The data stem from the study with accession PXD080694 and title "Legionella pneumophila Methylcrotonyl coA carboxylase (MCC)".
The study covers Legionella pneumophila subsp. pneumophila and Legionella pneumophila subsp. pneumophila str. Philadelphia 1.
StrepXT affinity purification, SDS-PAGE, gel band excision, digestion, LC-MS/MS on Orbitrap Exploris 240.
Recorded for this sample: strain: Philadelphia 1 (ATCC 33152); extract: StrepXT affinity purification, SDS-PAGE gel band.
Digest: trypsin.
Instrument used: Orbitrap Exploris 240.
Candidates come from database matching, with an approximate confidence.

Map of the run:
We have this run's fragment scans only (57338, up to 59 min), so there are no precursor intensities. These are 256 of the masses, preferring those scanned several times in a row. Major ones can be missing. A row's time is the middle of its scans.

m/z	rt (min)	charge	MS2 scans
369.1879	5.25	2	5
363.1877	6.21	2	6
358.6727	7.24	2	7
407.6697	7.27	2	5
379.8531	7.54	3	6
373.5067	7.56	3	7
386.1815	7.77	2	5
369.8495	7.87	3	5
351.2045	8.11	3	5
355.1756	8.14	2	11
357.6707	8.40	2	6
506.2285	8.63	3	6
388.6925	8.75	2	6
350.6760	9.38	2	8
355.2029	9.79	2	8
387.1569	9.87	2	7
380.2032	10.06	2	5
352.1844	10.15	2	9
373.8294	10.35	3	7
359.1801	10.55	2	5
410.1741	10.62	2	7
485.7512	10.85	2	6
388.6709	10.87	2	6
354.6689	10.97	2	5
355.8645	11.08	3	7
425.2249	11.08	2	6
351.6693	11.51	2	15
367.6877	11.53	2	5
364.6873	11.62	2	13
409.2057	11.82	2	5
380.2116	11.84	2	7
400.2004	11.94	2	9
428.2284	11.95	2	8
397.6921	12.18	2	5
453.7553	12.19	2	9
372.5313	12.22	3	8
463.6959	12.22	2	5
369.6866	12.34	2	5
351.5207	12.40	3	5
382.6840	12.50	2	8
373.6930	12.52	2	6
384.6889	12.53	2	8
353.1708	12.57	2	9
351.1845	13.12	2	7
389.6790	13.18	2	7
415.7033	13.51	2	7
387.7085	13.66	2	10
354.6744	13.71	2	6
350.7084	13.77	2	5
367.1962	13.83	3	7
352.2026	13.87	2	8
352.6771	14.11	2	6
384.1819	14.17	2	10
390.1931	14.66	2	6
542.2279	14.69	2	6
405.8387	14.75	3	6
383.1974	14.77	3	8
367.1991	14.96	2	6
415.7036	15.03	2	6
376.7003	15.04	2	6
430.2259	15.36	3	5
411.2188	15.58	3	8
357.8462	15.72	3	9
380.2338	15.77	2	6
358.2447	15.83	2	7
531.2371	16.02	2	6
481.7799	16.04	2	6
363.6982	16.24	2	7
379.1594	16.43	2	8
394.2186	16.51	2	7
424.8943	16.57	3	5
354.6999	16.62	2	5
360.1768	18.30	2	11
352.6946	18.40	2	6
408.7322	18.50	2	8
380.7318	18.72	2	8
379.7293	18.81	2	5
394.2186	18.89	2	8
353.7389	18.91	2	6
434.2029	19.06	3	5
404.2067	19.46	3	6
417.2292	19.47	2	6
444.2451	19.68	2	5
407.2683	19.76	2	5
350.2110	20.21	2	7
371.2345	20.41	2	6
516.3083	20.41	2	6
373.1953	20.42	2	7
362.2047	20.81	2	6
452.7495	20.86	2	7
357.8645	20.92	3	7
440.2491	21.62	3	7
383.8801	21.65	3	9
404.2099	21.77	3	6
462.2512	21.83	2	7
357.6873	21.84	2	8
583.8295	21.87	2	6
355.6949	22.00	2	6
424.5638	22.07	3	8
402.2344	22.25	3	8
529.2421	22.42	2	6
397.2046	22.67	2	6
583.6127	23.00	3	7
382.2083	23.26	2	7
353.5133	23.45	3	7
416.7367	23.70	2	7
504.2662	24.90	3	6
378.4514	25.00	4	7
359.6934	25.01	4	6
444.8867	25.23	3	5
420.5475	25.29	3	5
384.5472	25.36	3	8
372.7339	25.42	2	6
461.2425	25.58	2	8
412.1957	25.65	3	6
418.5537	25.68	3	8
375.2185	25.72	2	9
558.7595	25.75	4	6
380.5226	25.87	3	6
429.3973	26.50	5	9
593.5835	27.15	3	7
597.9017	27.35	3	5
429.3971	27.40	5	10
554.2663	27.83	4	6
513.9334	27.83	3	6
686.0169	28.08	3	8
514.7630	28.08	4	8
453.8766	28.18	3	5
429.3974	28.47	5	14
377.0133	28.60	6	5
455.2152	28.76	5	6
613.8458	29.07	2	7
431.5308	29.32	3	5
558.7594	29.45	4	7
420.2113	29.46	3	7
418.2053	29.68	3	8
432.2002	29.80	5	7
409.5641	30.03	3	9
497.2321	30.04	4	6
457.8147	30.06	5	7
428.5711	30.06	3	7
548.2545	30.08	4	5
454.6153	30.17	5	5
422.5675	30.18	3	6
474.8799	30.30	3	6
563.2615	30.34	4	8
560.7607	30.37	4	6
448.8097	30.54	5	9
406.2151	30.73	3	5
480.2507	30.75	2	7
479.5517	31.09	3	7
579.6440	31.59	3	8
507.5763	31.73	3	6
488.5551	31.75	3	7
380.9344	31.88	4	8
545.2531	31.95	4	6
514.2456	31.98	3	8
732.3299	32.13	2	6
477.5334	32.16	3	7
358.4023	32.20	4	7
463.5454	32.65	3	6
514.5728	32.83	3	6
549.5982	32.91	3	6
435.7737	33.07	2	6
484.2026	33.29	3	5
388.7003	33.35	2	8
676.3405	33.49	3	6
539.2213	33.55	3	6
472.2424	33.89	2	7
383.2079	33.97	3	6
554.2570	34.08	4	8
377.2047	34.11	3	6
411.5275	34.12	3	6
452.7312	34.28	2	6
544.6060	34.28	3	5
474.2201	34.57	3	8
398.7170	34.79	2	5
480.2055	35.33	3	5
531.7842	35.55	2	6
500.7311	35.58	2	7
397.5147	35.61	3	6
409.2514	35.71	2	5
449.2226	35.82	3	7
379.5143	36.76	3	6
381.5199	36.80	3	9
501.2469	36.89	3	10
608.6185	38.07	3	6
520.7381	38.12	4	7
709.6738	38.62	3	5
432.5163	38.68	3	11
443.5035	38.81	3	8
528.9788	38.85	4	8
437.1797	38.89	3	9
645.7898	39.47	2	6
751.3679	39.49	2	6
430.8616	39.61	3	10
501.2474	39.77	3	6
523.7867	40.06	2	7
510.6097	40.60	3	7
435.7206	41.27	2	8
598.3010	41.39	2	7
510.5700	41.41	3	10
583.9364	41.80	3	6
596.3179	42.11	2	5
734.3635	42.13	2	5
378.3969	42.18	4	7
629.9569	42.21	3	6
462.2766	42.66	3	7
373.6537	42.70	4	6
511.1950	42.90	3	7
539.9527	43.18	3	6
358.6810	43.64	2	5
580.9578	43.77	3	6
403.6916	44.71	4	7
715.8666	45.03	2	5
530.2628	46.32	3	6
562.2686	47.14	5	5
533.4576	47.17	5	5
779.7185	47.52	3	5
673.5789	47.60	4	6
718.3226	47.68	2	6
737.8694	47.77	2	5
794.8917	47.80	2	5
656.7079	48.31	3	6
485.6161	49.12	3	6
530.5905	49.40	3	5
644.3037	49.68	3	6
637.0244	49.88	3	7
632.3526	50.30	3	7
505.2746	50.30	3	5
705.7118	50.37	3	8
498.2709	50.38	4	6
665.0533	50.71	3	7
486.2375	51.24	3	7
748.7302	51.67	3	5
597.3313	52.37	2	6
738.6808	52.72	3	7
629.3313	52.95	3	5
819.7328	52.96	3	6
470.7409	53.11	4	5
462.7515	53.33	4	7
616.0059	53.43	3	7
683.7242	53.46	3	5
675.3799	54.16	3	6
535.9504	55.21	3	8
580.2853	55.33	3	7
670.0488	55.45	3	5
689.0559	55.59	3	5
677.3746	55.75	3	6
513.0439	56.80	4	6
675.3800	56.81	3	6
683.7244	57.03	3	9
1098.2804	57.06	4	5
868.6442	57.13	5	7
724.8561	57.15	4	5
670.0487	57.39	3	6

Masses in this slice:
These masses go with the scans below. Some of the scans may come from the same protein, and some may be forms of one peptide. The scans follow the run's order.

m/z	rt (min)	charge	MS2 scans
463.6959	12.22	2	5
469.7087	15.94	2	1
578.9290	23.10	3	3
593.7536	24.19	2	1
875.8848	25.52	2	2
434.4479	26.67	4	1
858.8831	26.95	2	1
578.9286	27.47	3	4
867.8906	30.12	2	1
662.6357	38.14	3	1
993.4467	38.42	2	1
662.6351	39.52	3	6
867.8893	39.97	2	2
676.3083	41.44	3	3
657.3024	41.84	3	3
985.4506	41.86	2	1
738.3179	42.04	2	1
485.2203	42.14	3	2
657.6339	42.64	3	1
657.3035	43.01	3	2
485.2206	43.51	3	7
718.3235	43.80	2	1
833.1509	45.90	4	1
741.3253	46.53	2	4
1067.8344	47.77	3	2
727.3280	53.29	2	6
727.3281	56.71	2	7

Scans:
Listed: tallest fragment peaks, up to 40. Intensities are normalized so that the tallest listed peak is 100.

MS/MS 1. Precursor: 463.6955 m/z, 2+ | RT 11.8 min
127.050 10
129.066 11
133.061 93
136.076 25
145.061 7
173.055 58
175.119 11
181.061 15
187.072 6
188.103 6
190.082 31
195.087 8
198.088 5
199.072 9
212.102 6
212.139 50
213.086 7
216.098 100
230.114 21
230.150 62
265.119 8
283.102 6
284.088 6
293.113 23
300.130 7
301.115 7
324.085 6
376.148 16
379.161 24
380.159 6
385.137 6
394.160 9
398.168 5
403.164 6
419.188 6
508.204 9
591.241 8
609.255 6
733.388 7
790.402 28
Plausible peptides:
1. SQYETQGN | confident
From: Propionyl CoA carboxylase beta subunit (lpg1827, Q5ZUH1)
Peak assignments:
216.098: b2
133.061: y1
173.055: y2-NH3
190.082: y2
136.076: imm. Y
379.161: b3
293.113: internal YE
230.114: internal TQ
376.148: internal YET-H2O
394.160: internal YET
199.072: b2-NH3
508.204: b4
265.119: internal YE-CO
591.241: b5-H2O
300.130: y3-H2O
301.115: y3-NH3
212.102: internal TQ-H2O
188.103: a2
609.255: b5
419.188: y4
198.088: b2-H2O

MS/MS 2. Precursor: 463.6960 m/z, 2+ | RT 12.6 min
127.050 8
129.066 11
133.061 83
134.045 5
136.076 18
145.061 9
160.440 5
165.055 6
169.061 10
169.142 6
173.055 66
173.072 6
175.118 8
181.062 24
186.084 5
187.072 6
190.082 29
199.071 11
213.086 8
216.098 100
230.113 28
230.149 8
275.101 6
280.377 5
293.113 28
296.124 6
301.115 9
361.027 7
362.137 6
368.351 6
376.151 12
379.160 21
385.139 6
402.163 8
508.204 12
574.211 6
Same precursor as scan 1. Recurring here: that scan's b2, b3, b4, y1 and y2.
Plausible peptides:
1. SQYETQGN | confident
From: Propionyl CoA carboxylase beta subunit (lpg1827, Q5ZUH1)
Peak assignments:
216.098: b2
133.061: y1
173.055: y2-NH3
190.082: y2
230.113: internal TQ
293.113: internal YE
379.160: b3
136.076: imm. Y
508.204: b4
199.071: b2-NH3
301.115: y3-NH3
402.163: y4-NH3
362.137: b3-NH3
275.101: internal YE-H2O

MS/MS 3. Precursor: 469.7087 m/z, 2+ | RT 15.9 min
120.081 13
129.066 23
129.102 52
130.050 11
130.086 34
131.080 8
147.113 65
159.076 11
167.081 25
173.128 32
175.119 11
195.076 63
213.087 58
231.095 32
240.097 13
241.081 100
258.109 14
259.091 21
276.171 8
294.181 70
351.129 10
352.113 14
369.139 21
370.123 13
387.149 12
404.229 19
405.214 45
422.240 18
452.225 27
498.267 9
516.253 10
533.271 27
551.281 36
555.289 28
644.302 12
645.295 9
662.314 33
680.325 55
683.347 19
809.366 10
Plausible peptides:
1. EEEEQFK | confident
From: Propionyl CoA carboxylase beta subunit (lpg1827, Q5ZUH1)
Peak assignments:
241.081: b2-H2O
294.181: y2
147.113: y1
680.325: y5
129.102: y1-H2O
405.214: y3-NH3
551.281: y4
130.086: y1-NH3
662.314: y5-H2O
231.095: a2
533.271: y4-H2O
369.139: internal EEQ-H2O
259.091: b2
404.229: y3-H2O
422.240: y3
258.109: internal EQ
370.123: b3-H2O
120.081: imm. F
240.097: internal EQ-H2O
387.149: internal EEQ
809.366: y6
276.171: y2-H2O

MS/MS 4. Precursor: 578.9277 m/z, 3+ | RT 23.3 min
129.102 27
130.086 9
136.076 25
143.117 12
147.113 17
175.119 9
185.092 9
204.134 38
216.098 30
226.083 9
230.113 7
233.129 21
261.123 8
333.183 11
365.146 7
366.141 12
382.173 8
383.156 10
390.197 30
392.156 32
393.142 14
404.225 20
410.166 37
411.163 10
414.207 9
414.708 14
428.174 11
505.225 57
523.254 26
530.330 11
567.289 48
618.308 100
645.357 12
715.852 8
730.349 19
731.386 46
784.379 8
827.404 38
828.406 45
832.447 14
Plausible peptides:
1. SQYETQGNPYYASAR | confident
From: Propionyl CoA carboxylase beta subunit (lpg1827, Q5ZUH1)
Peak assignments:
567.289: y5
827.404: y7
216.098: b2
136.076: imm. Y
404.225: y4
730.349: y6
414.207: y7^2+
175.119: y1
230.113: internal ASA

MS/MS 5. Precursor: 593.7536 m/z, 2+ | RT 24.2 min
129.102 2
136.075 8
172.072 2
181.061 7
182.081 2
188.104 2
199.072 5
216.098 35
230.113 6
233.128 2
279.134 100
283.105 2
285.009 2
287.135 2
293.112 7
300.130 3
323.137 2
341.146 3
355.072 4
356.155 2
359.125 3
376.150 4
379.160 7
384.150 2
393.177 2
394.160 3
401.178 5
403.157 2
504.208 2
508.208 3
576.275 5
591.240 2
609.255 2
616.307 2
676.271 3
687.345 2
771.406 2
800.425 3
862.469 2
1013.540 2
Compared with scan 2, this peptide measures about 260.12 Da heavier. Recurring here: scan 2's b2, b3 and b4. Moved by the same mass: that scan's y1 to 393.177 (y3 here).
Plausible peptides:
1. SQYETQGNPY | confident
From: Propionyl CoA carboxylase beta subunit (lpg1827, Q5ZUH1)
Peak assignments:
279.134: y2
216.098: b2
136.075: imm. Y
293.112: internal YE
379.160: b3
230.113: internal TQ
401.178: internal TQGN
199.072: b2-NH3
376.150: y3-NH3
394.160: internal YET
508.208: b4
300.130: internal QGN
188.104: a2
182.081: y1
393.177: y3
172.072: internal GN
609.255: b5
287.135: internal TQG
591.240: b5-H2O

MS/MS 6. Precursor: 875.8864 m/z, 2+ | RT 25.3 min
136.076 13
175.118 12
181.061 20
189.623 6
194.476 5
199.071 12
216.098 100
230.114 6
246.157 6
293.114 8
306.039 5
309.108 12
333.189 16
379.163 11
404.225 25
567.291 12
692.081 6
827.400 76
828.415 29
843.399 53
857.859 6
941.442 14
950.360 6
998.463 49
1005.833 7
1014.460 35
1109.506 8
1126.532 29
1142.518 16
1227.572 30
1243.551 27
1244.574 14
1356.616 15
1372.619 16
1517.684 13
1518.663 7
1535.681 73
Plausible peptides: no confident match

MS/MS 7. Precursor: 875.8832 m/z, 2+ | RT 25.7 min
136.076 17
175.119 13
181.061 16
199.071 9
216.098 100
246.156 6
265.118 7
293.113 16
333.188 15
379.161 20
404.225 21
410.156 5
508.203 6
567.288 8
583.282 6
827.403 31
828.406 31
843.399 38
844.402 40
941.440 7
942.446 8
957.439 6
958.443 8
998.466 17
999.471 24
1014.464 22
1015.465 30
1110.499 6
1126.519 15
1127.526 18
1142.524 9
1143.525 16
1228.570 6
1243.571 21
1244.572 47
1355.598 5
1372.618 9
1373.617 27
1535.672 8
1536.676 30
Against scan 4, the neutral mass is about 15.99 Da heavier. Shared peaks include that scan's b2, y1, y4 and y5. Moved by the same mass: scan 4's y7 to 843.399.
Plausible peptides:
1. SQYETQGNP[Oxidation]YYASAR | likely
From: Propionyl CoA carboxylase beta subunit (lpg1827, Q5ZUH1), if the peptide is right
Peak assignments:
216.098: b2
844.402: y7 13C
843.399: y7
1014.464: y9
1243.571: y11
404.225: y4
379.161: b3
136.076: imm. Y
293.113: internal YE
333.188: y3
175.119: y1
1372.618: y12
1142.524: y10
199.071: b2-NH3
567.288: y5
1535.672: y13
265.118: internal YE-CO
957.439: y8
508.203: b4
246.156: y2

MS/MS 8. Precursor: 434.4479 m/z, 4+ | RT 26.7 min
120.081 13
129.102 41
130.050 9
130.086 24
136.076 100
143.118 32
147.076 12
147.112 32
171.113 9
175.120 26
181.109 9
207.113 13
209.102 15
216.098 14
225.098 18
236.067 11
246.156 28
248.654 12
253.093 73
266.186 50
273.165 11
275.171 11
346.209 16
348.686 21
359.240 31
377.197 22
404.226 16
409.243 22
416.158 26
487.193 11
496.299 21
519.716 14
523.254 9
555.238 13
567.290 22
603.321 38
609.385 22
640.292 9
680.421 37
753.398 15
Same neutral mass as scan 4, at another charge, but 3 min later. Recurring here: scan 4's b2, y1, y4 and y5.
Plausible peptides:
1. SQYETQGNPYYASAR | probable
From: Propionyl CoA carboxylase beta subunit (lpg1827, Q5ZUH1)
Peak assignments:
136.076: imm. Y
246.156: y2
175.120: y1
567.290: y5
404.226: y4
216.098: b2

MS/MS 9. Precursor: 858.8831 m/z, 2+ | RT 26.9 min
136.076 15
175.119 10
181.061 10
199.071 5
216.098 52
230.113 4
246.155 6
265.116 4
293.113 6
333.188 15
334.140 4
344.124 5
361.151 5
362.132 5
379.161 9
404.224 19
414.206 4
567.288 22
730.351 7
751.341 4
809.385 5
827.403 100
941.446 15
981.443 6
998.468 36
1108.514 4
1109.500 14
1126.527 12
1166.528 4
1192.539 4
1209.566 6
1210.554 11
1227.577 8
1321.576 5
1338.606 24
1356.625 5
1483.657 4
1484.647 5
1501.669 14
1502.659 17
Plausible peptides:
1. SQYET[Dehydrated]QGNPYYASAR | possible
2. SQYE[Dehydrated]TQGNPYYASAR | possible
From: Propionyl CoA carboxylase beta subunit (lpg1827, Q5ZUH1)
Peak assignments, assuming the first:
827.403: y7
216.098: b2
998.468: y9
1338.606: y12
567.288: y5
404.224: y4
333.188: y3
136.076: imm. Y
941.446: y8
1501.669: y13
1109.500: y10-NH3
1126.527: y10
175.119: y1
379.161: b3
730.351: y6
1209.566: y11
246.155: y2
293.113: internal YE
981.443: y9-NH3
199.071: b2-NH3
361.151: b3-H2O
1321.576: y12-NH3
1484.647: y13-NH3
362.132: b3-NH3
751.341: y13^2+
414.206: y7^2+
265.116: internal YE-CO
230.113: internal ASA
1192.539: y11-NH3
1483.657: y13-H2O
1108.514: y10-H2O

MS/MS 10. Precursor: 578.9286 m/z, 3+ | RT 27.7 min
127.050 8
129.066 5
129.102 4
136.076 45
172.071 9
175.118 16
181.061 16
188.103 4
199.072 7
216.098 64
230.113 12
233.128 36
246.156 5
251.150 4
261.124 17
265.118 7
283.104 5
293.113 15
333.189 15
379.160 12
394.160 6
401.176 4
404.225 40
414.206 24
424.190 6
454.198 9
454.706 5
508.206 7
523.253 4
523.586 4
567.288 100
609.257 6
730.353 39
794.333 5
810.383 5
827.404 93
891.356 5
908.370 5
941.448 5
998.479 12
Same neutral mass as scan 8, in a different charge state. Recurring here: that scan's b2, y1, y2, y4 and y5.
Plausible peptides:
1. SQYETQGNPYYASAR | confident
From: Propionyl CoA carboxylase beta subunit (lpg1827, Q5ZUH1)
Peak assignments:
567.288: y5
827.404: y7
216.098: b2
136.076: imm. Y
404.225: y4
730.353: y6
233.128: internal PY-CO
414.206: y7^2+
261.124: internal PY
175.118: y1
293.113: internal YE
333.189: y3
998.479: y9
379.160: b3
230.113: internal TQ
172.071: internal GN
508.206: b4
265.118: internal YE-CO
199.072: b2-NH3
609.257: b5
394.160: internal YET
424.190: internal PYY
908.370: b8
891.356: b8-NH3
246.156: y2
794.333: b7
810.383: y7-NH3
941.448: y8
401.176: internal TQGN
188.103: a2

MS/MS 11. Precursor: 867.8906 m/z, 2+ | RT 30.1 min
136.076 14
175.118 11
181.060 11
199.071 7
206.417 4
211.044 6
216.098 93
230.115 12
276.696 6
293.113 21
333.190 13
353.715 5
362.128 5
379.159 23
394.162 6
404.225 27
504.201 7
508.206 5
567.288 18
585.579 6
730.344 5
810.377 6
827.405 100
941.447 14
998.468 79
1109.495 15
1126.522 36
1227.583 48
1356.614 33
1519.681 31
The same neutral mass as scan 10, at another charge, but 2 min later. The peaks in common include that scan's y1, y3, y4, y5, y6, y7, y8 and y9.
Plausible peptides:
1. SQYETQGNPYYASAR | confident
From: Propionyl CoA carboxylase beta subunit (lpg1827, Q5ZUH1)
Peak assignments:
827.405: y7
216.098: b2
998.468: y9
1227.583: y11
1126.522: y10
1356.614: y12
1519.681: y13
404.225: y4
379.159: b3
293.113: internal YE
567.288: y5
1109.495: y10-NH3
941.447: y8
136.076: imm. Y
333.190: y3
230.115: internal TQ
175.118: y1
199.071: b2-NH3
394.162: internal YET
810.377: y7-NH3
730.344: y6
362.128: b3-NH3
508.206: b4

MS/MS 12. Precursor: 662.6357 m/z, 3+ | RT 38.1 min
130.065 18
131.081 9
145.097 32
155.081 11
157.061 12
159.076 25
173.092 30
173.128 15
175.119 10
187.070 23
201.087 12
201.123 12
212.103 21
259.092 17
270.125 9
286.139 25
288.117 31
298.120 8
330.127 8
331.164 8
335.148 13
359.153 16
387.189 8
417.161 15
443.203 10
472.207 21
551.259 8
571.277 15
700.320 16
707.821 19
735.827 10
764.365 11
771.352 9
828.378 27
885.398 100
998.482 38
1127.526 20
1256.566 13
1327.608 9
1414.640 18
Plausible peptides:
1. EWSLEEEEQFKTQM[Oxidation]R | possible
From: Propionyl CoA carboxylase beta subunit (lpg1827, Q5ZUH1), if the peptide is right
Peak assignments:
175.119: y1
735.827: y11^2+
298.120: b2-H2O
551.259: y4

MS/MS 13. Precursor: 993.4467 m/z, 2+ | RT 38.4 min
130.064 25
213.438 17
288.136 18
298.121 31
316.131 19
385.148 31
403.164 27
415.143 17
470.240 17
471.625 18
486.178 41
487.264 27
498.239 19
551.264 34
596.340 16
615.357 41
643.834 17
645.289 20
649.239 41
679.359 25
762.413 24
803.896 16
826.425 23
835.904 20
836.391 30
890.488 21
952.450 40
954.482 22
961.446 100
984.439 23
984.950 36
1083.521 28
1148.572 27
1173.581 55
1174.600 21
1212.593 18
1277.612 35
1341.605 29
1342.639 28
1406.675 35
Plausible peptides:
1. EWSLEEEEQFKTQM[Oxidation]R | confident
From: Propionyl CoA carboxylase beta subunit (lpg1827, Q5ZUH1)
Peak assignments:
615.357: y5-CH4SO
984.950: p-NH3^2+
1277.612: y10-CH4SO
551.264: y4
298.121: b2-H2O
385.148: b3-H2O
1341.605: y10
1083.521: y8
1148.572: y9-CH4SO
403.164: b3
487.264: y4-CH4SO
679.359: y5
826.425: y6
984.439: p-H2O^2+
954.482: y7
890.488: y7-CH4SO
835.904: y13^2+
645.289: b5
316.131: b2
498.239: b4-H2O
288.136: a2
803.896: y13-CH4SO^2+

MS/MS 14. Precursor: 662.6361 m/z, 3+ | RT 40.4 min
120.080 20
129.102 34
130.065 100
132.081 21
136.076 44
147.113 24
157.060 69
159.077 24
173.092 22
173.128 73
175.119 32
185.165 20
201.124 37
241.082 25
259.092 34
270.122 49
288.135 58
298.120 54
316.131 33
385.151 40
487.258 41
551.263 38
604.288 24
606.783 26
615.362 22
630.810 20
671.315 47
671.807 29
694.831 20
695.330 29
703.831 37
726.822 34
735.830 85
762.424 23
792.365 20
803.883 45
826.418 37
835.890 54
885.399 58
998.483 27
The same neutral mass as scan 13, at another charge, but 2 min later. Recurring here: that scan's b2, y4, y6 and y13^2+.
Plausible peptides:
1. EWSLEEEEQFKTQM[Oxidation]R | confident
From: Propionyl CoA carboxylase beta subunit (lpg1827, Q5ZUH1)
Peak assignments:
735.830: y11^2+
288.135: a2
835.890: y13^2+
298.120: b2-H2O
671.315: y10^2+
803.883: y13-CH4SO^2+
385.151: b3-H2O
551.263: y4
703.831: y11-CH4SO^2+
826.418: y6
726.822: y11-H2O^2+
316.131: b2
175.119: y1
606.783: y9^2+
762.424: y6-CH4SO
615.362: y5-CH4SO
792.365: y12^2+
120.080: imm. F

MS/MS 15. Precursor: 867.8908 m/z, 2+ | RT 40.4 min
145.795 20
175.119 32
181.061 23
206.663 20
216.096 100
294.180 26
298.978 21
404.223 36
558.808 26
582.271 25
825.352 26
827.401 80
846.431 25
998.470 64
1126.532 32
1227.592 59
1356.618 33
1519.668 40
Same precursor as scan 11, but 10 min later. Recurring here: that scan's y1, y4, y7, y9, y10, y11, y12 and y13.
Plausible peptides:
1. SQYETQGNPYYASAR | confident
From: Propionyl CoA carboxylase beta subunit (lpg1827, Q5ZUH1)
Peak assignments:
216.096: b2
827.401: y7
998.470: y9
1227.592: y11
1519.668: y13
404.223: y4
1356.618: y12
1126.532: y10
175.119: y1

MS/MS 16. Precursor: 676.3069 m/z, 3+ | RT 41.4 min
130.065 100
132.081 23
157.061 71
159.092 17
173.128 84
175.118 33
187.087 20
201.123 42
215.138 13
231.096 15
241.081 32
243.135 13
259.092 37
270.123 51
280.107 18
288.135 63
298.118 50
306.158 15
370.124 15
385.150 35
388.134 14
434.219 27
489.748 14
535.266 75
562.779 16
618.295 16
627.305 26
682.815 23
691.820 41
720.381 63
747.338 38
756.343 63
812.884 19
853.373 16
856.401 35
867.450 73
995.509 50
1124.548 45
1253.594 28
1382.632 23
Compared with scan 14, this peptide measures about 41.01 Da heavier. The peaks in common include that scan's y1. Moved by the same mass, divided by the ion's charge: scan 14's y6 to 867.450, y9^2+ to 627.305, y10^2+ to 691.820, y11^2+ to 756.343, y12^2+ to 812.884.
Plausible peptides:
1. EWSLEEEEQFK[Carbamidomethyl]TQMR | probable
From: Propionyl CoA carboxylase beta subunit (lpg1827, Q5ZUH1)
Peak assignments:
173.128: internal SL-CO
535.266: y4
867.450: y6
720.381: y5
756.343: y11^2+
288.135: a2
995.509: y7
298.118: b2-H2O
1124.548: y8
201.123: internal SL
691.820: y10^2+
747.338: y11-H2O^2+
259.092: internal EE
385.150: b3-H2O
856.401: y13^2+
175.118: y1
241.081: internal EE-H2O
1253.594: y9
434.219: y3
627.305: y9^2+
682.815: y10-H2O^2+
1382.632: y10
812.884: y12^2+
159.092: imm. W
618.295: y9-H2O^2+
562.779: y8^2+
231.096: internal EE-CO
306.158: y2
370.124: internal EEE-H2O
489.748: y7-NH3^2+
388.134: internal EEE
243.135: internal LE
215.138: internal LE-CO

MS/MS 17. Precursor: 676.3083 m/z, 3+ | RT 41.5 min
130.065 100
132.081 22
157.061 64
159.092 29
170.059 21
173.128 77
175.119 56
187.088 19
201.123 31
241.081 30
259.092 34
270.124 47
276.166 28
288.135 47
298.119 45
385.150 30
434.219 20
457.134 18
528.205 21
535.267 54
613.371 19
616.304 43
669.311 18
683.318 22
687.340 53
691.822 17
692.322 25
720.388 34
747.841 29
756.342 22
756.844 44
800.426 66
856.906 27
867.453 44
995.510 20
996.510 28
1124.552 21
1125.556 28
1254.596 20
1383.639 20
Same precursor as scan 16 and at about the same time. Recurring here: that scan's y3, y4, y5, y6, y7, y8, y10^2+ and y11^2+.
Plausible peptides:
1. EWSLEEEEQFK[Carbamidomethyl]TQMR | probable
From: Propionyl CoA carboxylase beta subunit (lpg1827, Q5ZUH1)
Peak assignments:
175.119: y1
535.267: y4
288.135: a2
298.119: b2-H2O
867.453: y6
720.388: y5
385.150: b3-H2O
159.092: imm. W
1125.556: y8 13C
692.322: y10^2+ 13C
756.342: y11^2+
1124.552: y8
995.510: y7
434.219: y3
691.822: y10^2+

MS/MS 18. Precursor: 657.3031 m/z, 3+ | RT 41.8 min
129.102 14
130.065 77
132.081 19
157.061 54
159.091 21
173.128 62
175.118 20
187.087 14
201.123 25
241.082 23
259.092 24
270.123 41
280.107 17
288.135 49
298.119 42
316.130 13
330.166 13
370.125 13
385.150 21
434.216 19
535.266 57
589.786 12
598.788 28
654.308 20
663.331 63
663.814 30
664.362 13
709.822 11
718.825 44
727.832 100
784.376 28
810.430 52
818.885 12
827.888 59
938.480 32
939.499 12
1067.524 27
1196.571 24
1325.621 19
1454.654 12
Compared with scan 16, this peptide measures about 57.01 Da lighter. Shared peaks include that scan's y1, y3 and y4. Moved by the same mass, divided by the ion's charge: that scan's y6 to 810.430, y7 to 938.480, y8 to 1067.524, y9 to 1196.571, y9^2+ to 598.788.
Plausible peptides:
1. EWSLEEEEQFKTQMR | confident
From: Propionyl CoA carboxylase beta subunit (lpg1827, Q5ZUH1)
Peak assignments:
727.832: y11^2+
173.128: internal SL-CO
827.888: y13^2+
535.266: y4
810.430: y6
288.135: a2
718.825: y11-H2O^2+
298.119: b2-H2O
938.480: y7
784.376: y12^2+
598.788: y9^2+
1067.524: y8
201.123: internal SL
259.092: internal EE
1196.571: y9
241.082: internal EE-H2O
159.091: imm. W
385.150: b3-H2O
654.308: y10-H2O^2+
175.118: y1
434.216: y3
1325.621: y10
316.130: b2
330.166: internal SLE
1454.654: y11
589.786: y9-H2O^2+
818.885: y13-H2O^2+

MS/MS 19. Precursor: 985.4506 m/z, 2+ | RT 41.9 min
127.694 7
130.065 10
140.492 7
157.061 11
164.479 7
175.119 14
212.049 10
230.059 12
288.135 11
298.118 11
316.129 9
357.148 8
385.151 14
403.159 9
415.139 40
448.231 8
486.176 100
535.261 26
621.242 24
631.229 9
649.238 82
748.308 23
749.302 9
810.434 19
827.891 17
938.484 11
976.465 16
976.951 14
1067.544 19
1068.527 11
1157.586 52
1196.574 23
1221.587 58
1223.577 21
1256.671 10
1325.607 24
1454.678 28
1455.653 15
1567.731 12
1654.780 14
Same neutral mass as scan 18, in a different charge state and at about the same time. Shared peaks include that scan's y4, y6, y7, y8, y9, y10, y11 and y13^2+.
Plausible peptides:
1. EWSLEEEEQFKTQMR | confident
From: Propionyl CoA carboxylase beta subunit (lpg1827, Q5ZUH1)
Peak assignments:
1454.678: y11
535.261: y4
1325.607: y10
1196.574: y9
1067.544: y8
810.434: y6
827.891: y13^2+
976.465: p-H2O^2+
1654.780: y13
976.951: p-NH3^2+
175.119: y1
385.151: b3-H2O
1567.731: y12
288.135: a2
298.118: b2-H2O
938.484: y7
403.159: b3
316.129: b2

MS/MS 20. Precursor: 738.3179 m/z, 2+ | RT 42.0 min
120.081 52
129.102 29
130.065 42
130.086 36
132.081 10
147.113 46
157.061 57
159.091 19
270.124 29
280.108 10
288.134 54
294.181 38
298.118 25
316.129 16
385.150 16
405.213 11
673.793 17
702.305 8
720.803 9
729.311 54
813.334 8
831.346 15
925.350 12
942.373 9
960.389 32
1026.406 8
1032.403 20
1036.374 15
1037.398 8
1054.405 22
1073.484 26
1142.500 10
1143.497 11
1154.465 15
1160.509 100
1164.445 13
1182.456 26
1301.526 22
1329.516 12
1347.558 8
Against scan 19, the neutral mass is about 494.27 Da lighter. Shared peaks include scan 19's b2. Shifted by that mass: scan 19's y10 to 831.346 (y6 here), y12 to 1073.484 (y8 here), y13 to 1160.509 (y9 here).
Plausible peptides:
1. EWSLEEEEQFK and a sodium ion in place of a proton (+21.982 Da), position not fixed by the fragments | probable
From: Propionyl CoA carboxylase beta subunit (lpg1827, Q5ZUH1)
Peak assignments:
1160.509: y9
288.134: a2
729.311: p-H2O^2+
120.081: imm. F
147.113: y1
294.181: y2
130.086: y1-NH3
960.389: y7
129.102: y1-H2O
1182.456: b9
1073.484: y8
298.118: b2-H2O
1054.405: b8
1301.526: a10
159.091: imm. W
673.793: y10^2+
385.150: b3-H2O
316.129: b2
831.346: y6
1154.465: a9
1036.374: b8-H2O
1164.445: b9-H2O
1329.516: b10
925.350: b7
405.213: y3-NH3
1143.497: y9-NH3
1142.500: y9-H2O
942.373: y7-H2O
1026.406: a8
813.334: y6-H2O

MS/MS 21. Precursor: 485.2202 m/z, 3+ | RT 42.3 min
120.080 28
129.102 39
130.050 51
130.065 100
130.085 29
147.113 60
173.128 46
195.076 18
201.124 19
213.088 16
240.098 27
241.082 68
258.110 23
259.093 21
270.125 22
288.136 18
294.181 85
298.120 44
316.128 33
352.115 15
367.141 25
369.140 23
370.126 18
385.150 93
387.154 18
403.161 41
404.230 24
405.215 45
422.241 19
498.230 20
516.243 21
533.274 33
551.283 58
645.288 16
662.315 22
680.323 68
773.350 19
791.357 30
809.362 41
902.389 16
Relative to scan 20, the neutral mass is about 21.98 Da lighter. Recurring here: that scan's b2, y1 and y2. Shifted by that mass: scan 20's y6 to 809.362.
Plausible peptides:
1. EWSLEEEEQFK | confident
From: Propionyl CoA carboxylase beta subunit (lpg1827, Q5ZUH1)
Peak assignments:
385.150: b3-H2O
294.181: y2
241.082: internal EE-H2O
680.323: y5
147.113: y1
551.283: y4
173.128: internal SL-CO
405.215: y3-NH3
298.120: b2-H2O
809.362: y6
403.161: b3
129.102: y1-H2O
316.128: b2
533.274: y4-H2O
791.357: y6-H2O
130.085: y1-NH3
120.080: imm. F
240.098: internal EQ-H2O
404.230: y3-H2O
258.110: internal EQ
662.315: y5-H2O
259.093: internal EE
516.243: b4
498.230: b4-H2O
201.124: internal SL
422.241: y3
288.136: a2
645.288: b5

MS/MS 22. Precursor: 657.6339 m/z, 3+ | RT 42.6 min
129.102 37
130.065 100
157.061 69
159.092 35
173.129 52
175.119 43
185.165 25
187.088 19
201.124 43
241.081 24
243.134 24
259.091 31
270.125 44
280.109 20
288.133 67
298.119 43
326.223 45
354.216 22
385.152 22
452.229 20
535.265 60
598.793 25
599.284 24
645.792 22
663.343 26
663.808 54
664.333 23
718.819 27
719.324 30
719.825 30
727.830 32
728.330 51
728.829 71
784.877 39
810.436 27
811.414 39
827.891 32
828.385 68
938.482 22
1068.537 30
Relative to scan 18, the neutral mass is about 0.99 Da heavier. Recurring here: scan 18's y1, y4 and y6. Moved by the same mass, divided by the ion's charge: that scan's y8 to 1068.537, y9^2+ to 599.284, y11^2+ to 728.330, y12^2+ to 784.877, y13^2+ to 828.385.
Plausible peptides:
1. EWSLEEEEQ[Deamidated]FKTQMR | likely
From: Propionyl CoA carboxylase beta subunit (lpg1827, Q5ZUH1), if the peptide is right
Peak assignments:
728.829: y11^2+ 13C
828.385: y13^2+
288.133: a2
535.265: y4
663.808: y10^2+
173.129: internal SL-CO
728.330: y11^2+
298.119: b2-H2O
175.119: y1
201.124: internal SL
784.877: y12^2+
159.092: imm. W
719.825: y11-NH3^2+
719.324: y11-H2O^2+
1068.537: y8
810.436: y6
718.819: b11^2+
243.134: internal LE
599.284: y9^2+
385.152: b3-H2O

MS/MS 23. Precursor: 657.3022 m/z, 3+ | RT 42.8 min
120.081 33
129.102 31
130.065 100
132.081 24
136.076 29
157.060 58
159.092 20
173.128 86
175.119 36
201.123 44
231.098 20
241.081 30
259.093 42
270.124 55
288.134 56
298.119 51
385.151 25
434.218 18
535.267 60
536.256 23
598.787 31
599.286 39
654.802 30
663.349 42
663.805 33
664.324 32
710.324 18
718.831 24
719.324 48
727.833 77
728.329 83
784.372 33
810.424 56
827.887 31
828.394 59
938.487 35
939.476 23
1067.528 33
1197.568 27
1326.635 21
Same neutral mass as scan 19, in a different charge state. The peaks in common include scan 19's y1, y4, y6, y7, y8 and y13^2+.
Plausible peptides:
1. EWSLEEEEQFKTQMR | confident
From: Propionyl CoA carboxylase beta subunit (lpg1827, Q5ZUH1)
Peak assignments:
173.128: internal SL-CO
728.329: y11^2+ 13C
727.833: y11^2+
535.267: y4
828.394: y13^2+ 13C
810.424: y6
288.134: a2
298.119: b2-H2O
719.324: y11-NH3^2+
201.123: internal SL
663.349: y5
259.093: internal EE
599.286: y9^2+ 13C
175.119: y1
938.487: y7
1067.528: y8
120.081: imm. F
784.372: y12^2+
827.887: y13^2+
598.787: y9^2+
654.802: y10-NH3^2+
241.081: internal EE-H2O
385.151: b3-H2O
718.831: y11-H2O^2+
231.098: internal EE-CO
159.092: imm. W
434.218: y3

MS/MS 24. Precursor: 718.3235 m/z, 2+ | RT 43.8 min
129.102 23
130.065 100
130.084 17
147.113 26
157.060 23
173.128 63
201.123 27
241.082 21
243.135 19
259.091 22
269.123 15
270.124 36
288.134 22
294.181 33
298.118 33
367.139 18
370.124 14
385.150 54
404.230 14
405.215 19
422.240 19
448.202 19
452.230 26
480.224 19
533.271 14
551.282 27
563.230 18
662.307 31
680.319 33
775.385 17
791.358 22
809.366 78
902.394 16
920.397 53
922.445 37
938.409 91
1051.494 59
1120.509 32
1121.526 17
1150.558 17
Against scan 21, this peptide measures about 18.01 Da lighter. Shared peaks include that scan's y1, y2, y3, y4, y5 and y6. Moved by the same mass: scan 21's b3 to 385.150.
Plausible peptides:
1. EWS[Dehydrated]LEEEEQFK | probable
From: Propionyl CoA carboxylase beta subunit (lpg1827, Q5ZUH1)
Peak assignments:
938.409: y7
809.366: y6
1051.494: y8
385.150: b3
920.397: y7-H2O
294.181: y2
298.118: b2-H2O
680.319: y5
1120.509: y9
662.307: y5-H2O
551.282: y4
147.113: y1
129.102: y1-H2O
288.134: a2
259.091: internal EE
791.358: y6-H2O
241.082: internal EE-H2O
243.135: internal LE
405.215: y3-NH3
480.224: b4-H2O
422.240: y3
367.139: b3-H2O
130.084: y1-NH3
533.271: y4-H2O
404.230: y3-H2O

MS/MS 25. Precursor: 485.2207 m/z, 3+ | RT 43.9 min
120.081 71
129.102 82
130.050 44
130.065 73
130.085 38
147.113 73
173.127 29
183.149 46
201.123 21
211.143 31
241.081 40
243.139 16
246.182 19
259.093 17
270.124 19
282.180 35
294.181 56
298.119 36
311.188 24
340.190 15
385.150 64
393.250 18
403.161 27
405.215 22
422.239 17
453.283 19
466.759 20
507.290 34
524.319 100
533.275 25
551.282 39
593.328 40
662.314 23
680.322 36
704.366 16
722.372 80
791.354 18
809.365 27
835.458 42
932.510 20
Same precursor as scan 21, but 2 min later. The peaks in common include scan 21's b3, y1, y2, y3, y4, y5 and y6.
Plausible peptides:
1. EWSLEEEEQFK | confident
From: Propionyl CoA carboxylase beta subunit (lpg1827, Q5ZUH1)
Peak assignments:
129.102: y1-H2O
147.113: y1
120.081: imm. F
385.150: b3-H2O
294.181: y2
551.282: y4
130.085: y1-NH3
680.322: y5
298.119: b2-H2O
403.161: b3
809.365: y6
533.275: y4-H2O
662.314: y5-H2O
405.215: y3-NH3
791.354: y6-H2O
422.239: y3

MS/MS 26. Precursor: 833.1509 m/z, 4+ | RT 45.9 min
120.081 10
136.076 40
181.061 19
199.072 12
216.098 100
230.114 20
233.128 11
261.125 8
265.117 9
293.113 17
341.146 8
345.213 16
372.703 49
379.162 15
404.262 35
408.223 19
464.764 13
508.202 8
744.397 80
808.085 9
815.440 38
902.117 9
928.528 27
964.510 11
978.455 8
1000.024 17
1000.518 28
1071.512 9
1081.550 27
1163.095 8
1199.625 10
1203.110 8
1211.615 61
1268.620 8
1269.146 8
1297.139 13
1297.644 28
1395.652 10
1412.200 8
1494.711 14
Against scan 11, the neutral mass is about 1594.81 Da heavier. Recurring here: scan 11's b2, b3 and b4.
Plausible peptides:
1. SQYETQGNPYYASARLWDDGVIAPQDTRK | confident
From: Propionyl CoA carboxylase beta subunit (lpg1827, Q5ZUH1)
Peak assignments:
216.098: b2
744.397: y6
1211.615: y21^2+
372.703: y6^2+
136.076: imm. Y
815.440: y7
404.262: y3
1297.644: y12-NH3
1000.518: y18^2+ 13C
1081.550: y19^2+
928.528: y8
230.114: internal TQ
408.223: y7^2+
293.113: internal YE
1000.024: y18^2+
379.162: b3
1297.139: y23^2+
464.764: y8^2+
199.072: b2-NH3
233.128: internal PY-CO
964.510: y17^2+
1199.625: y11
808.085: y21^3+
265.117: internal YE-CO
1268.620: y22^2+
341.146: internal PQD
1203.110: y21-NH3^2+
508.202: b4
1163.095: y20^2+
261.125: internal PY

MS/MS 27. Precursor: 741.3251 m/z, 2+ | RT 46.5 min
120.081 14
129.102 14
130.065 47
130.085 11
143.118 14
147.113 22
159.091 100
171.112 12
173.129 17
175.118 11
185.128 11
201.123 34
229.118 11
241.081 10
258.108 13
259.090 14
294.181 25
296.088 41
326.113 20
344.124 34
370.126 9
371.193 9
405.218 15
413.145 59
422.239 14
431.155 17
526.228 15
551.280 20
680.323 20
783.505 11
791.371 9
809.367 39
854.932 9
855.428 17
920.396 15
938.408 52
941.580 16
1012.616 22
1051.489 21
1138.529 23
Compared with scan 25, this peptide measures about 28.00 Da heavier. Recurring here: that scan's y1, y2, y3, y4, y5 and y6. Moved by the same mass: that scan's b3 to 431.155.
Plausible peptides:
1. [Formyl]-EWSLEEEEQFK | probable
From: Propionyl CoA carboxylase beta subunit (lpg1827, Q5ZUH1)
Peak assignments:
159.091: imm. W
413.145: b3-H2O
938.408: y7
809.367: y6
201.123: internal SL
344.124: b2
294.181: y2
1138.529: y9
147.113: y1
1051.489: y8
680.323: y5
326.113: b2-H2O
551.280: y4
173.129: internal SL-CO
431.155: b3
526.228: b4-H2O
920.396: y7-H2O
259.090: internal EE
422.239: y3
129.102: y1-H2O
120.081: imm. F
258.108: internal EQ
130.085: y1-NH3
241.081: internal EE-H2O

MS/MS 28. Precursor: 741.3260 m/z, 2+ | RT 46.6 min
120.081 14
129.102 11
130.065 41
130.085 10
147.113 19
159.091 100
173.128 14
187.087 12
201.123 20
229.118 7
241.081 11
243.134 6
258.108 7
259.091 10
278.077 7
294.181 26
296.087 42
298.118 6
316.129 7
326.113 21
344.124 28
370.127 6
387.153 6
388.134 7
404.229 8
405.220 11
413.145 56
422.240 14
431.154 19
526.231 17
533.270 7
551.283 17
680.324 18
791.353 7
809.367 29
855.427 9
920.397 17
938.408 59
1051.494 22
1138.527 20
Same precursor as scan 27 and at about the same time. The peaks in common include that scan's y2, y3, y4, y5, y6, y7, y8 and y9.
Plausible peptides:
1. [Formyl]-EWSLEEEEQFK | probable
From: Propionyl CoA carboxylase beta subunit (lpg1827, Q5ZUH1)
Peak assignments:
159.091: imm. W
938.408: y7
413.145: b3-H2O
809.367: y6
344.124: b2
294.181: y2
1051.494: y8
326.113: b2-H2O
1138.527: y9
201.123: internal SL
431.154: b3
147.113: y1
680.324: y5
551.283: y4
920.397: y7-H2O
526.231: b4-H2O
173.128: internal SL-CO
120.081: imm. F
422.240: y3
129.102: y1-H2O
241.081: internal EE-H2O
259.091: internal EE
130.085: y1-NH3
404.229: y3-H2O
316.129: a2
258.108: internal EQ
388.134: internal EEE
791.353: y6-H2O
533.270: y4-H2O
243.134: internal LE
387.153: internal EEQ
370.127: internal EEE-H2O

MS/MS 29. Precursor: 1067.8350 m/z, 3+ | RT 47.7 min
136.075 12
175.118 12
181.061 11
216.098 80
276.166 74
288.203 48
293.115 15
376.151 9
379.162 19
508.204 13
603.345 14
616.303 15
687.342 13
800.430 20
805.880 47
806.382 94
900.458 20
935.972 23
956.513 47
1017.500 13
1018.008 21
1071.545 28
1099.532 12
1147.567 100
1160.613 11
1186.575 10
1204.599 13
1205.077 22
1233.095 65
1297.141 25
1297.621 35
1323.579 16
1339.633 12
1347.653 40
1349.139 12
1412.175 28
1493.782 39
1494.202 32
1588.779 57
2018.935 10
Against scan 26, this peptide measures about 128.09 Da lighter. Shared peaks include scan 26's b2, b3 and b4. Moved by the same mass: scan 26's y3 to 276.166 (y2 here), y6 to 616.303 (y5 here), y7 to 687.342 (y6 here), y8 to 800.430 (y7 here), y11 to 1071.545 (y10 here).
Plausible peptides:
1. SQYETQGNPYYASARLWDDGVIAPQDTR | confident
From: Propionyl CoA carboxylase beta subunit (lpg1827, Q5ZUH1)
Peak assignments:
1147.567: y20^2+
216.098: b2
276.166: y2
1233.095: y22^2+
956.513: y9
1347.653: y24^2+
1412.175: y25^2+
1071.545: y10
1297.141: y23^2+
935.972: y17^2+
1018.008: y18^2+ 13C
800.430: y7
900.458: y16^2+
379.162: b3
616.303: y5
293.115: internal YE
1204.599: y21^2+
1017.500: y18^2+
687.342: y6
508.204: b4
136.075: imm. Y
175.118: y1
1186.575: y11

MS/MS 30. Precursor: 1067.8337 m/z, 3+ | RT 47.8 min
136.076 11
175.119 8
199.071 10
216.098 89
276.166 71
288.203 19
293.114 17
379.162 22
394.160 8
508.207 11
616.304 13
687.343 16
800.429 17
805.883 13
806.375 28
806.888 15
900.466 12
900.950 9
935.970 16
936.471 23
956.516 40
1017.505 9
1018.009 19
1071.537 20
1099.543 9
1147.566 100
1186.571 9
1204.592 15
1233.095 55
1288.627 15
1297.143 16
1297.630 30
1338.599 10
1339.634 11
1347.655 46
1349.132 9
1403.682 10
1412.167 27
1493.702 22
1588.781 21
Same precursor as scan 29 and at about the same time. Recurring here: scan 29's y17^2+, y18^2+, y20^2+, y21^2+, y22^2+, y23^2+, y24^2+ and y25^2+.
Plausible peptides:
1. SQYETQGNPYYASARLWDDGVIAPQDTR | confident
From: Propionyl CoA carboxylase beta subunit (lpg1827, Q5ZUH1)
Peak assignments:
1147.566: y20^2+
216.098: b2
276.166: y2
1233.095: y22^2+
1347.655: y24^2+
956.516: y9
1412.167: y25^2+
936.471: y17^2+ 13C
1493.702: y26^2+
379.162: b3
1071.537: y10
1018.009: y18^2+ 13C
800.429: y7
293.114: internal YE
1297.143: y23^2+
935.970: y17^2+
687.343: y6
1288.627: y23-NH3^2+
1204.592: y21^2+
616.304: y5
900.466: y16^2+
136.076: imm. Y
508.207: b4
199.071: b2-NH3
1403.682: y25-NH3^2+
1017.505: y18^2+
1186.571: y11
394.160: internal YET
175.119: y1

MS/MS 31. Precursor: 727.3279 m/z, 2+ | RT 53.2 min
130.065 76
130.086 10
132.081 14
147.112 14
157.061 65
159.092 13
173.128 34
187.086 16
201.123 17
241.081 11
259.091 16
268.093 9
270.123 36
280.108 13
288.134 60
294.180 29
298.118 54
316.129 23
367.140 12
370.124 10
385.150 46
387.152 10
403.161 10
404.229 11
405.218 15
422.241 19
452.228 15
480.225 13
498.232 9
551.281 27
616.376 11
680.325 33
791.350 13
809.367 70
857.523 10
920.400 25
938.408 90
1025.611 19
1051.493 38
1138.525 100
Same neutral mass as scan 25, at another charge, but 9 min later. Shared peaks include scan 25's b3, y1, y2, y3, y4, y5 and y6.
Plausible peptides:
1. EWSLEEEEQFK | confident
From: Propionyl CoA carboxylase beta subunit (lpg1827, Q5ZUH1)
Peak assignments:
1138.525: y9
938.408: y7
809.367: y6
288.134: a2
298.118: b2-H2O
385.150: b3-H2O
1051.493: y8
173.128: internal SL-CO
680.325: y5
294.180: y2
551.281: y4
920.400: y7-H2O
316.129: b2
422.241: y3
201.123: internal SL
259.091: internal EE
147.112: y1
159.092: imm. W
791.350: y6-H2O
241.081: internal EE-H2O
404.229: y3-H2O
387.152: internal EEQ
403.161: b3
130.086: y1-NH3
498.232: b4-H2O

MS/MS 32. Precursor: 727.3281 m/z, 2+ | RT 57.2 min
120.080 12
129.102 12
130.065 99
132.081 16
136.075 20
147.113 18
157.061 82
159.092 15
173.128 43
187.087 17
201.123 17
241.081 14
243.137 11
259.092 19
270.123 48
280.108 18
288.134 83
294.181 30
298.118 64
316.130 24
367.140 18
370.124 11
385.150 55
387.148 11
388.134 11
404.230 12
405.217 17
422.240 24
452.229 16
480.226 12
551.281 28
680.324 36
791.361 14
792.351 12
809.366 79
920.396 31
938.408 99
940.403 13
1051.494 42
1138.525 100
Same precursor as scan 31, but 4 min later. The peaks in common include scan 31's y2, y3, y4, y5, y6, y7, y8 and y9.
Plausible peptides:
1. EWSLEEEEQFK | confident
From: Propionyl CoA carboxylase beta subunit (lpg1827, Q5ZUH1)
Peak assignments:
1138.525: y9
938.408: y7
288.134: a2
809.366: y6
298.118: b2-H2O
385.150: b3-H2O
173.128: internal SL-CO
1051.494: y8
680.324: y5
920.396: y7-H2O
294.181: y2
551.281: y4
316.130: b2
422.240: y3
259.092: internal EE
147.113: y1
201.123: internal SL
405.217: y3-NH3
159.092: imm. W
241.081: internal EE-H2O
791.361: y6-H2O
404.230: y3-H2O
129.102: y1-H2O
120.080: imm. F
370.124: internal EEE-H2O
388.134: internal EEE
387.148: internal EEQ

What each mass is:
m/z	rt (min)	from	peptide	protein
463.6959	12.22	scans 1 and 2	SQYETQGN	Propionyl CoA carboxylase beta subunit (Q5ZUH1)
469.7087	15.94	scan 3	EEEEQFK	Propionyl CoA carboxylase beta subunit (Q5ZUH1)
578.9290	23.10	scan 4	SQYETQGNPYYASAR	Propionyl CoA carboxylase beta subunit (Q5ZUH1)
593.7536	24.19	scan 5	SQYETQGNPY	Propionyl CoA carboxylase beta subunit (Q5ZUH1)
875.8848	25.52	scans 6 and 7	SQYETQGNP[Oxidation]YYASAR (uncertain)	Propionyl CoA carboxylase beta subunit (Q5ZUH1), if the peptide is right
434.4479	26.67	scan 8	SQYETQGNPYYASAR	Propionyl CoA carboxylase beta subunit (Q5ZUH1)
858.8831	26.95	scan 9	SQYET[Dehydrated]QGNPYYASAR (site uncertain)	Propionyl CoA carboxylase beta subunit (Q5ZUH1)
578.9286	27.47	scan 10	SQYETQGNPYYASAR	Propionyl CoA carboxylase beta subunit (Q5ZUH1)
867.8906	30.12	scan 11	SQYETQGNPYYASAR	Propionyl CoA carboxylase beta subunit (Q5ZUH1)
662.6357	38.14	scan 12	EWSLEEEEQFKTQM[Oxidation]R (uncertain)	Propionyl CoA carboxylase beta subunit (Q5ZUH1), if the peptide is right
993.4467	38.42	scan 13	EWSLEEEEQFKTQM[Oxidation]R	Propionyl CoA carboxylase beta subunit (Q5ZUH1)
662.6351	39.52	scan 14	EWSLEEEEQFKTQM[Oxidation]R	Propionyl CoA carboxylase beta subunit (Q5ZUH1)
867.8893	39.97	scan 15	SQYETQGNPYYASAR	Propionyl CoA carboxylase beta subunit (Q5ZUH1)
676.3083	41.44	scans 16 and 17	EWSLEEEEQFK[Carbamidomethyl]TQMR	Propionyl CoA carboxylase beta subunit (Q5ZUH1)
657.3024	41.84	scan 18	EWSLEEEEQFKTQMR	Propionyl CoA carboxylase beta subunit (Q5ZUH1)
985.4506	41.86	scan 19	EWSLEEEEQFKTQMR	Propionyl CoA carboxylase beta subunit (Q5ZUH1)
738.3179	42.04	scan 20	EWSLEEEEQFK with a sodium ion in place of a proton (+21.982 Da) (unlocalised)	Propionyl CoA carboxylase beta subunit (Q5ZUH1)
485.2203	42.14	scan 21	EWSLEEEEQFK	Propionyl CoA carboxylase beta subunit (Q5ZUH1)
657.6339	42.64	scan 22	EWSLEEEEQ[Deamidated]FKTQMR (uncertain)	Propionyl CoA carboxylase beta subunit (Q5ZUH1), if the peptide is right
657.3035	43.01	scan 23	EWSLEEEEQFKTQMR	Propionyl CoA carboxylase beta subunit (Q5ZUH1)
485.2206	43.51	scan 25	EWSLEEEEQFK	Propionyl CoA carboxylase beta subunit (Q5ZUH1)
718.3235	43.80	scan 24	EWS[Dehydrated]LEEEEQFK	Propionyl CoA carboxylase beta subunit (Q5ZUH1)
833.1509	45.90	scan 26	SQYETQGNPYYASARLWDDGVIAPQDTRK	Propionyl CoA carboxylase beta subunit (Q5ZUH1)
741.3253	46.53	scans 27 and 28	[Formyl]-EWSLEEEEQFK	Propionyl CoA carboxylase beta subunit (Q5ZUH1)
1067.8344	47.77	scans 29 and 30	SQYETQGNPYYASARLWDDGVIAPQDTR	Propionyl CoA carboxylase beta subunit (Q5ZUH1)
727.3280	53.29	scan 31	EWSLEEEEQFK	Propionyl CoA carboxylase beta subunit (Q5ZUH1)
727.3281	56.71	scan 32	EWSLEEEEQFK	Propionyl CoA carboxylase beta subunit (Q5ZUH1)

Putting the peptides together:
- Scans 1, 2, 3, 4, 5, 8, 9, 10, 11, 13, 14, 15, 16, 17, 18, 19, 20, 21, 23, 24, 25, 26, 27, 28, 29, 30, 31 and 32: 8 peptides of Propionyl CoA carboxylase beta subunit (lpg1827, Q5ZUH1). These scans cover residues 468-511 of its 535 residues. Scans 7, 12 and 22 may belong here too.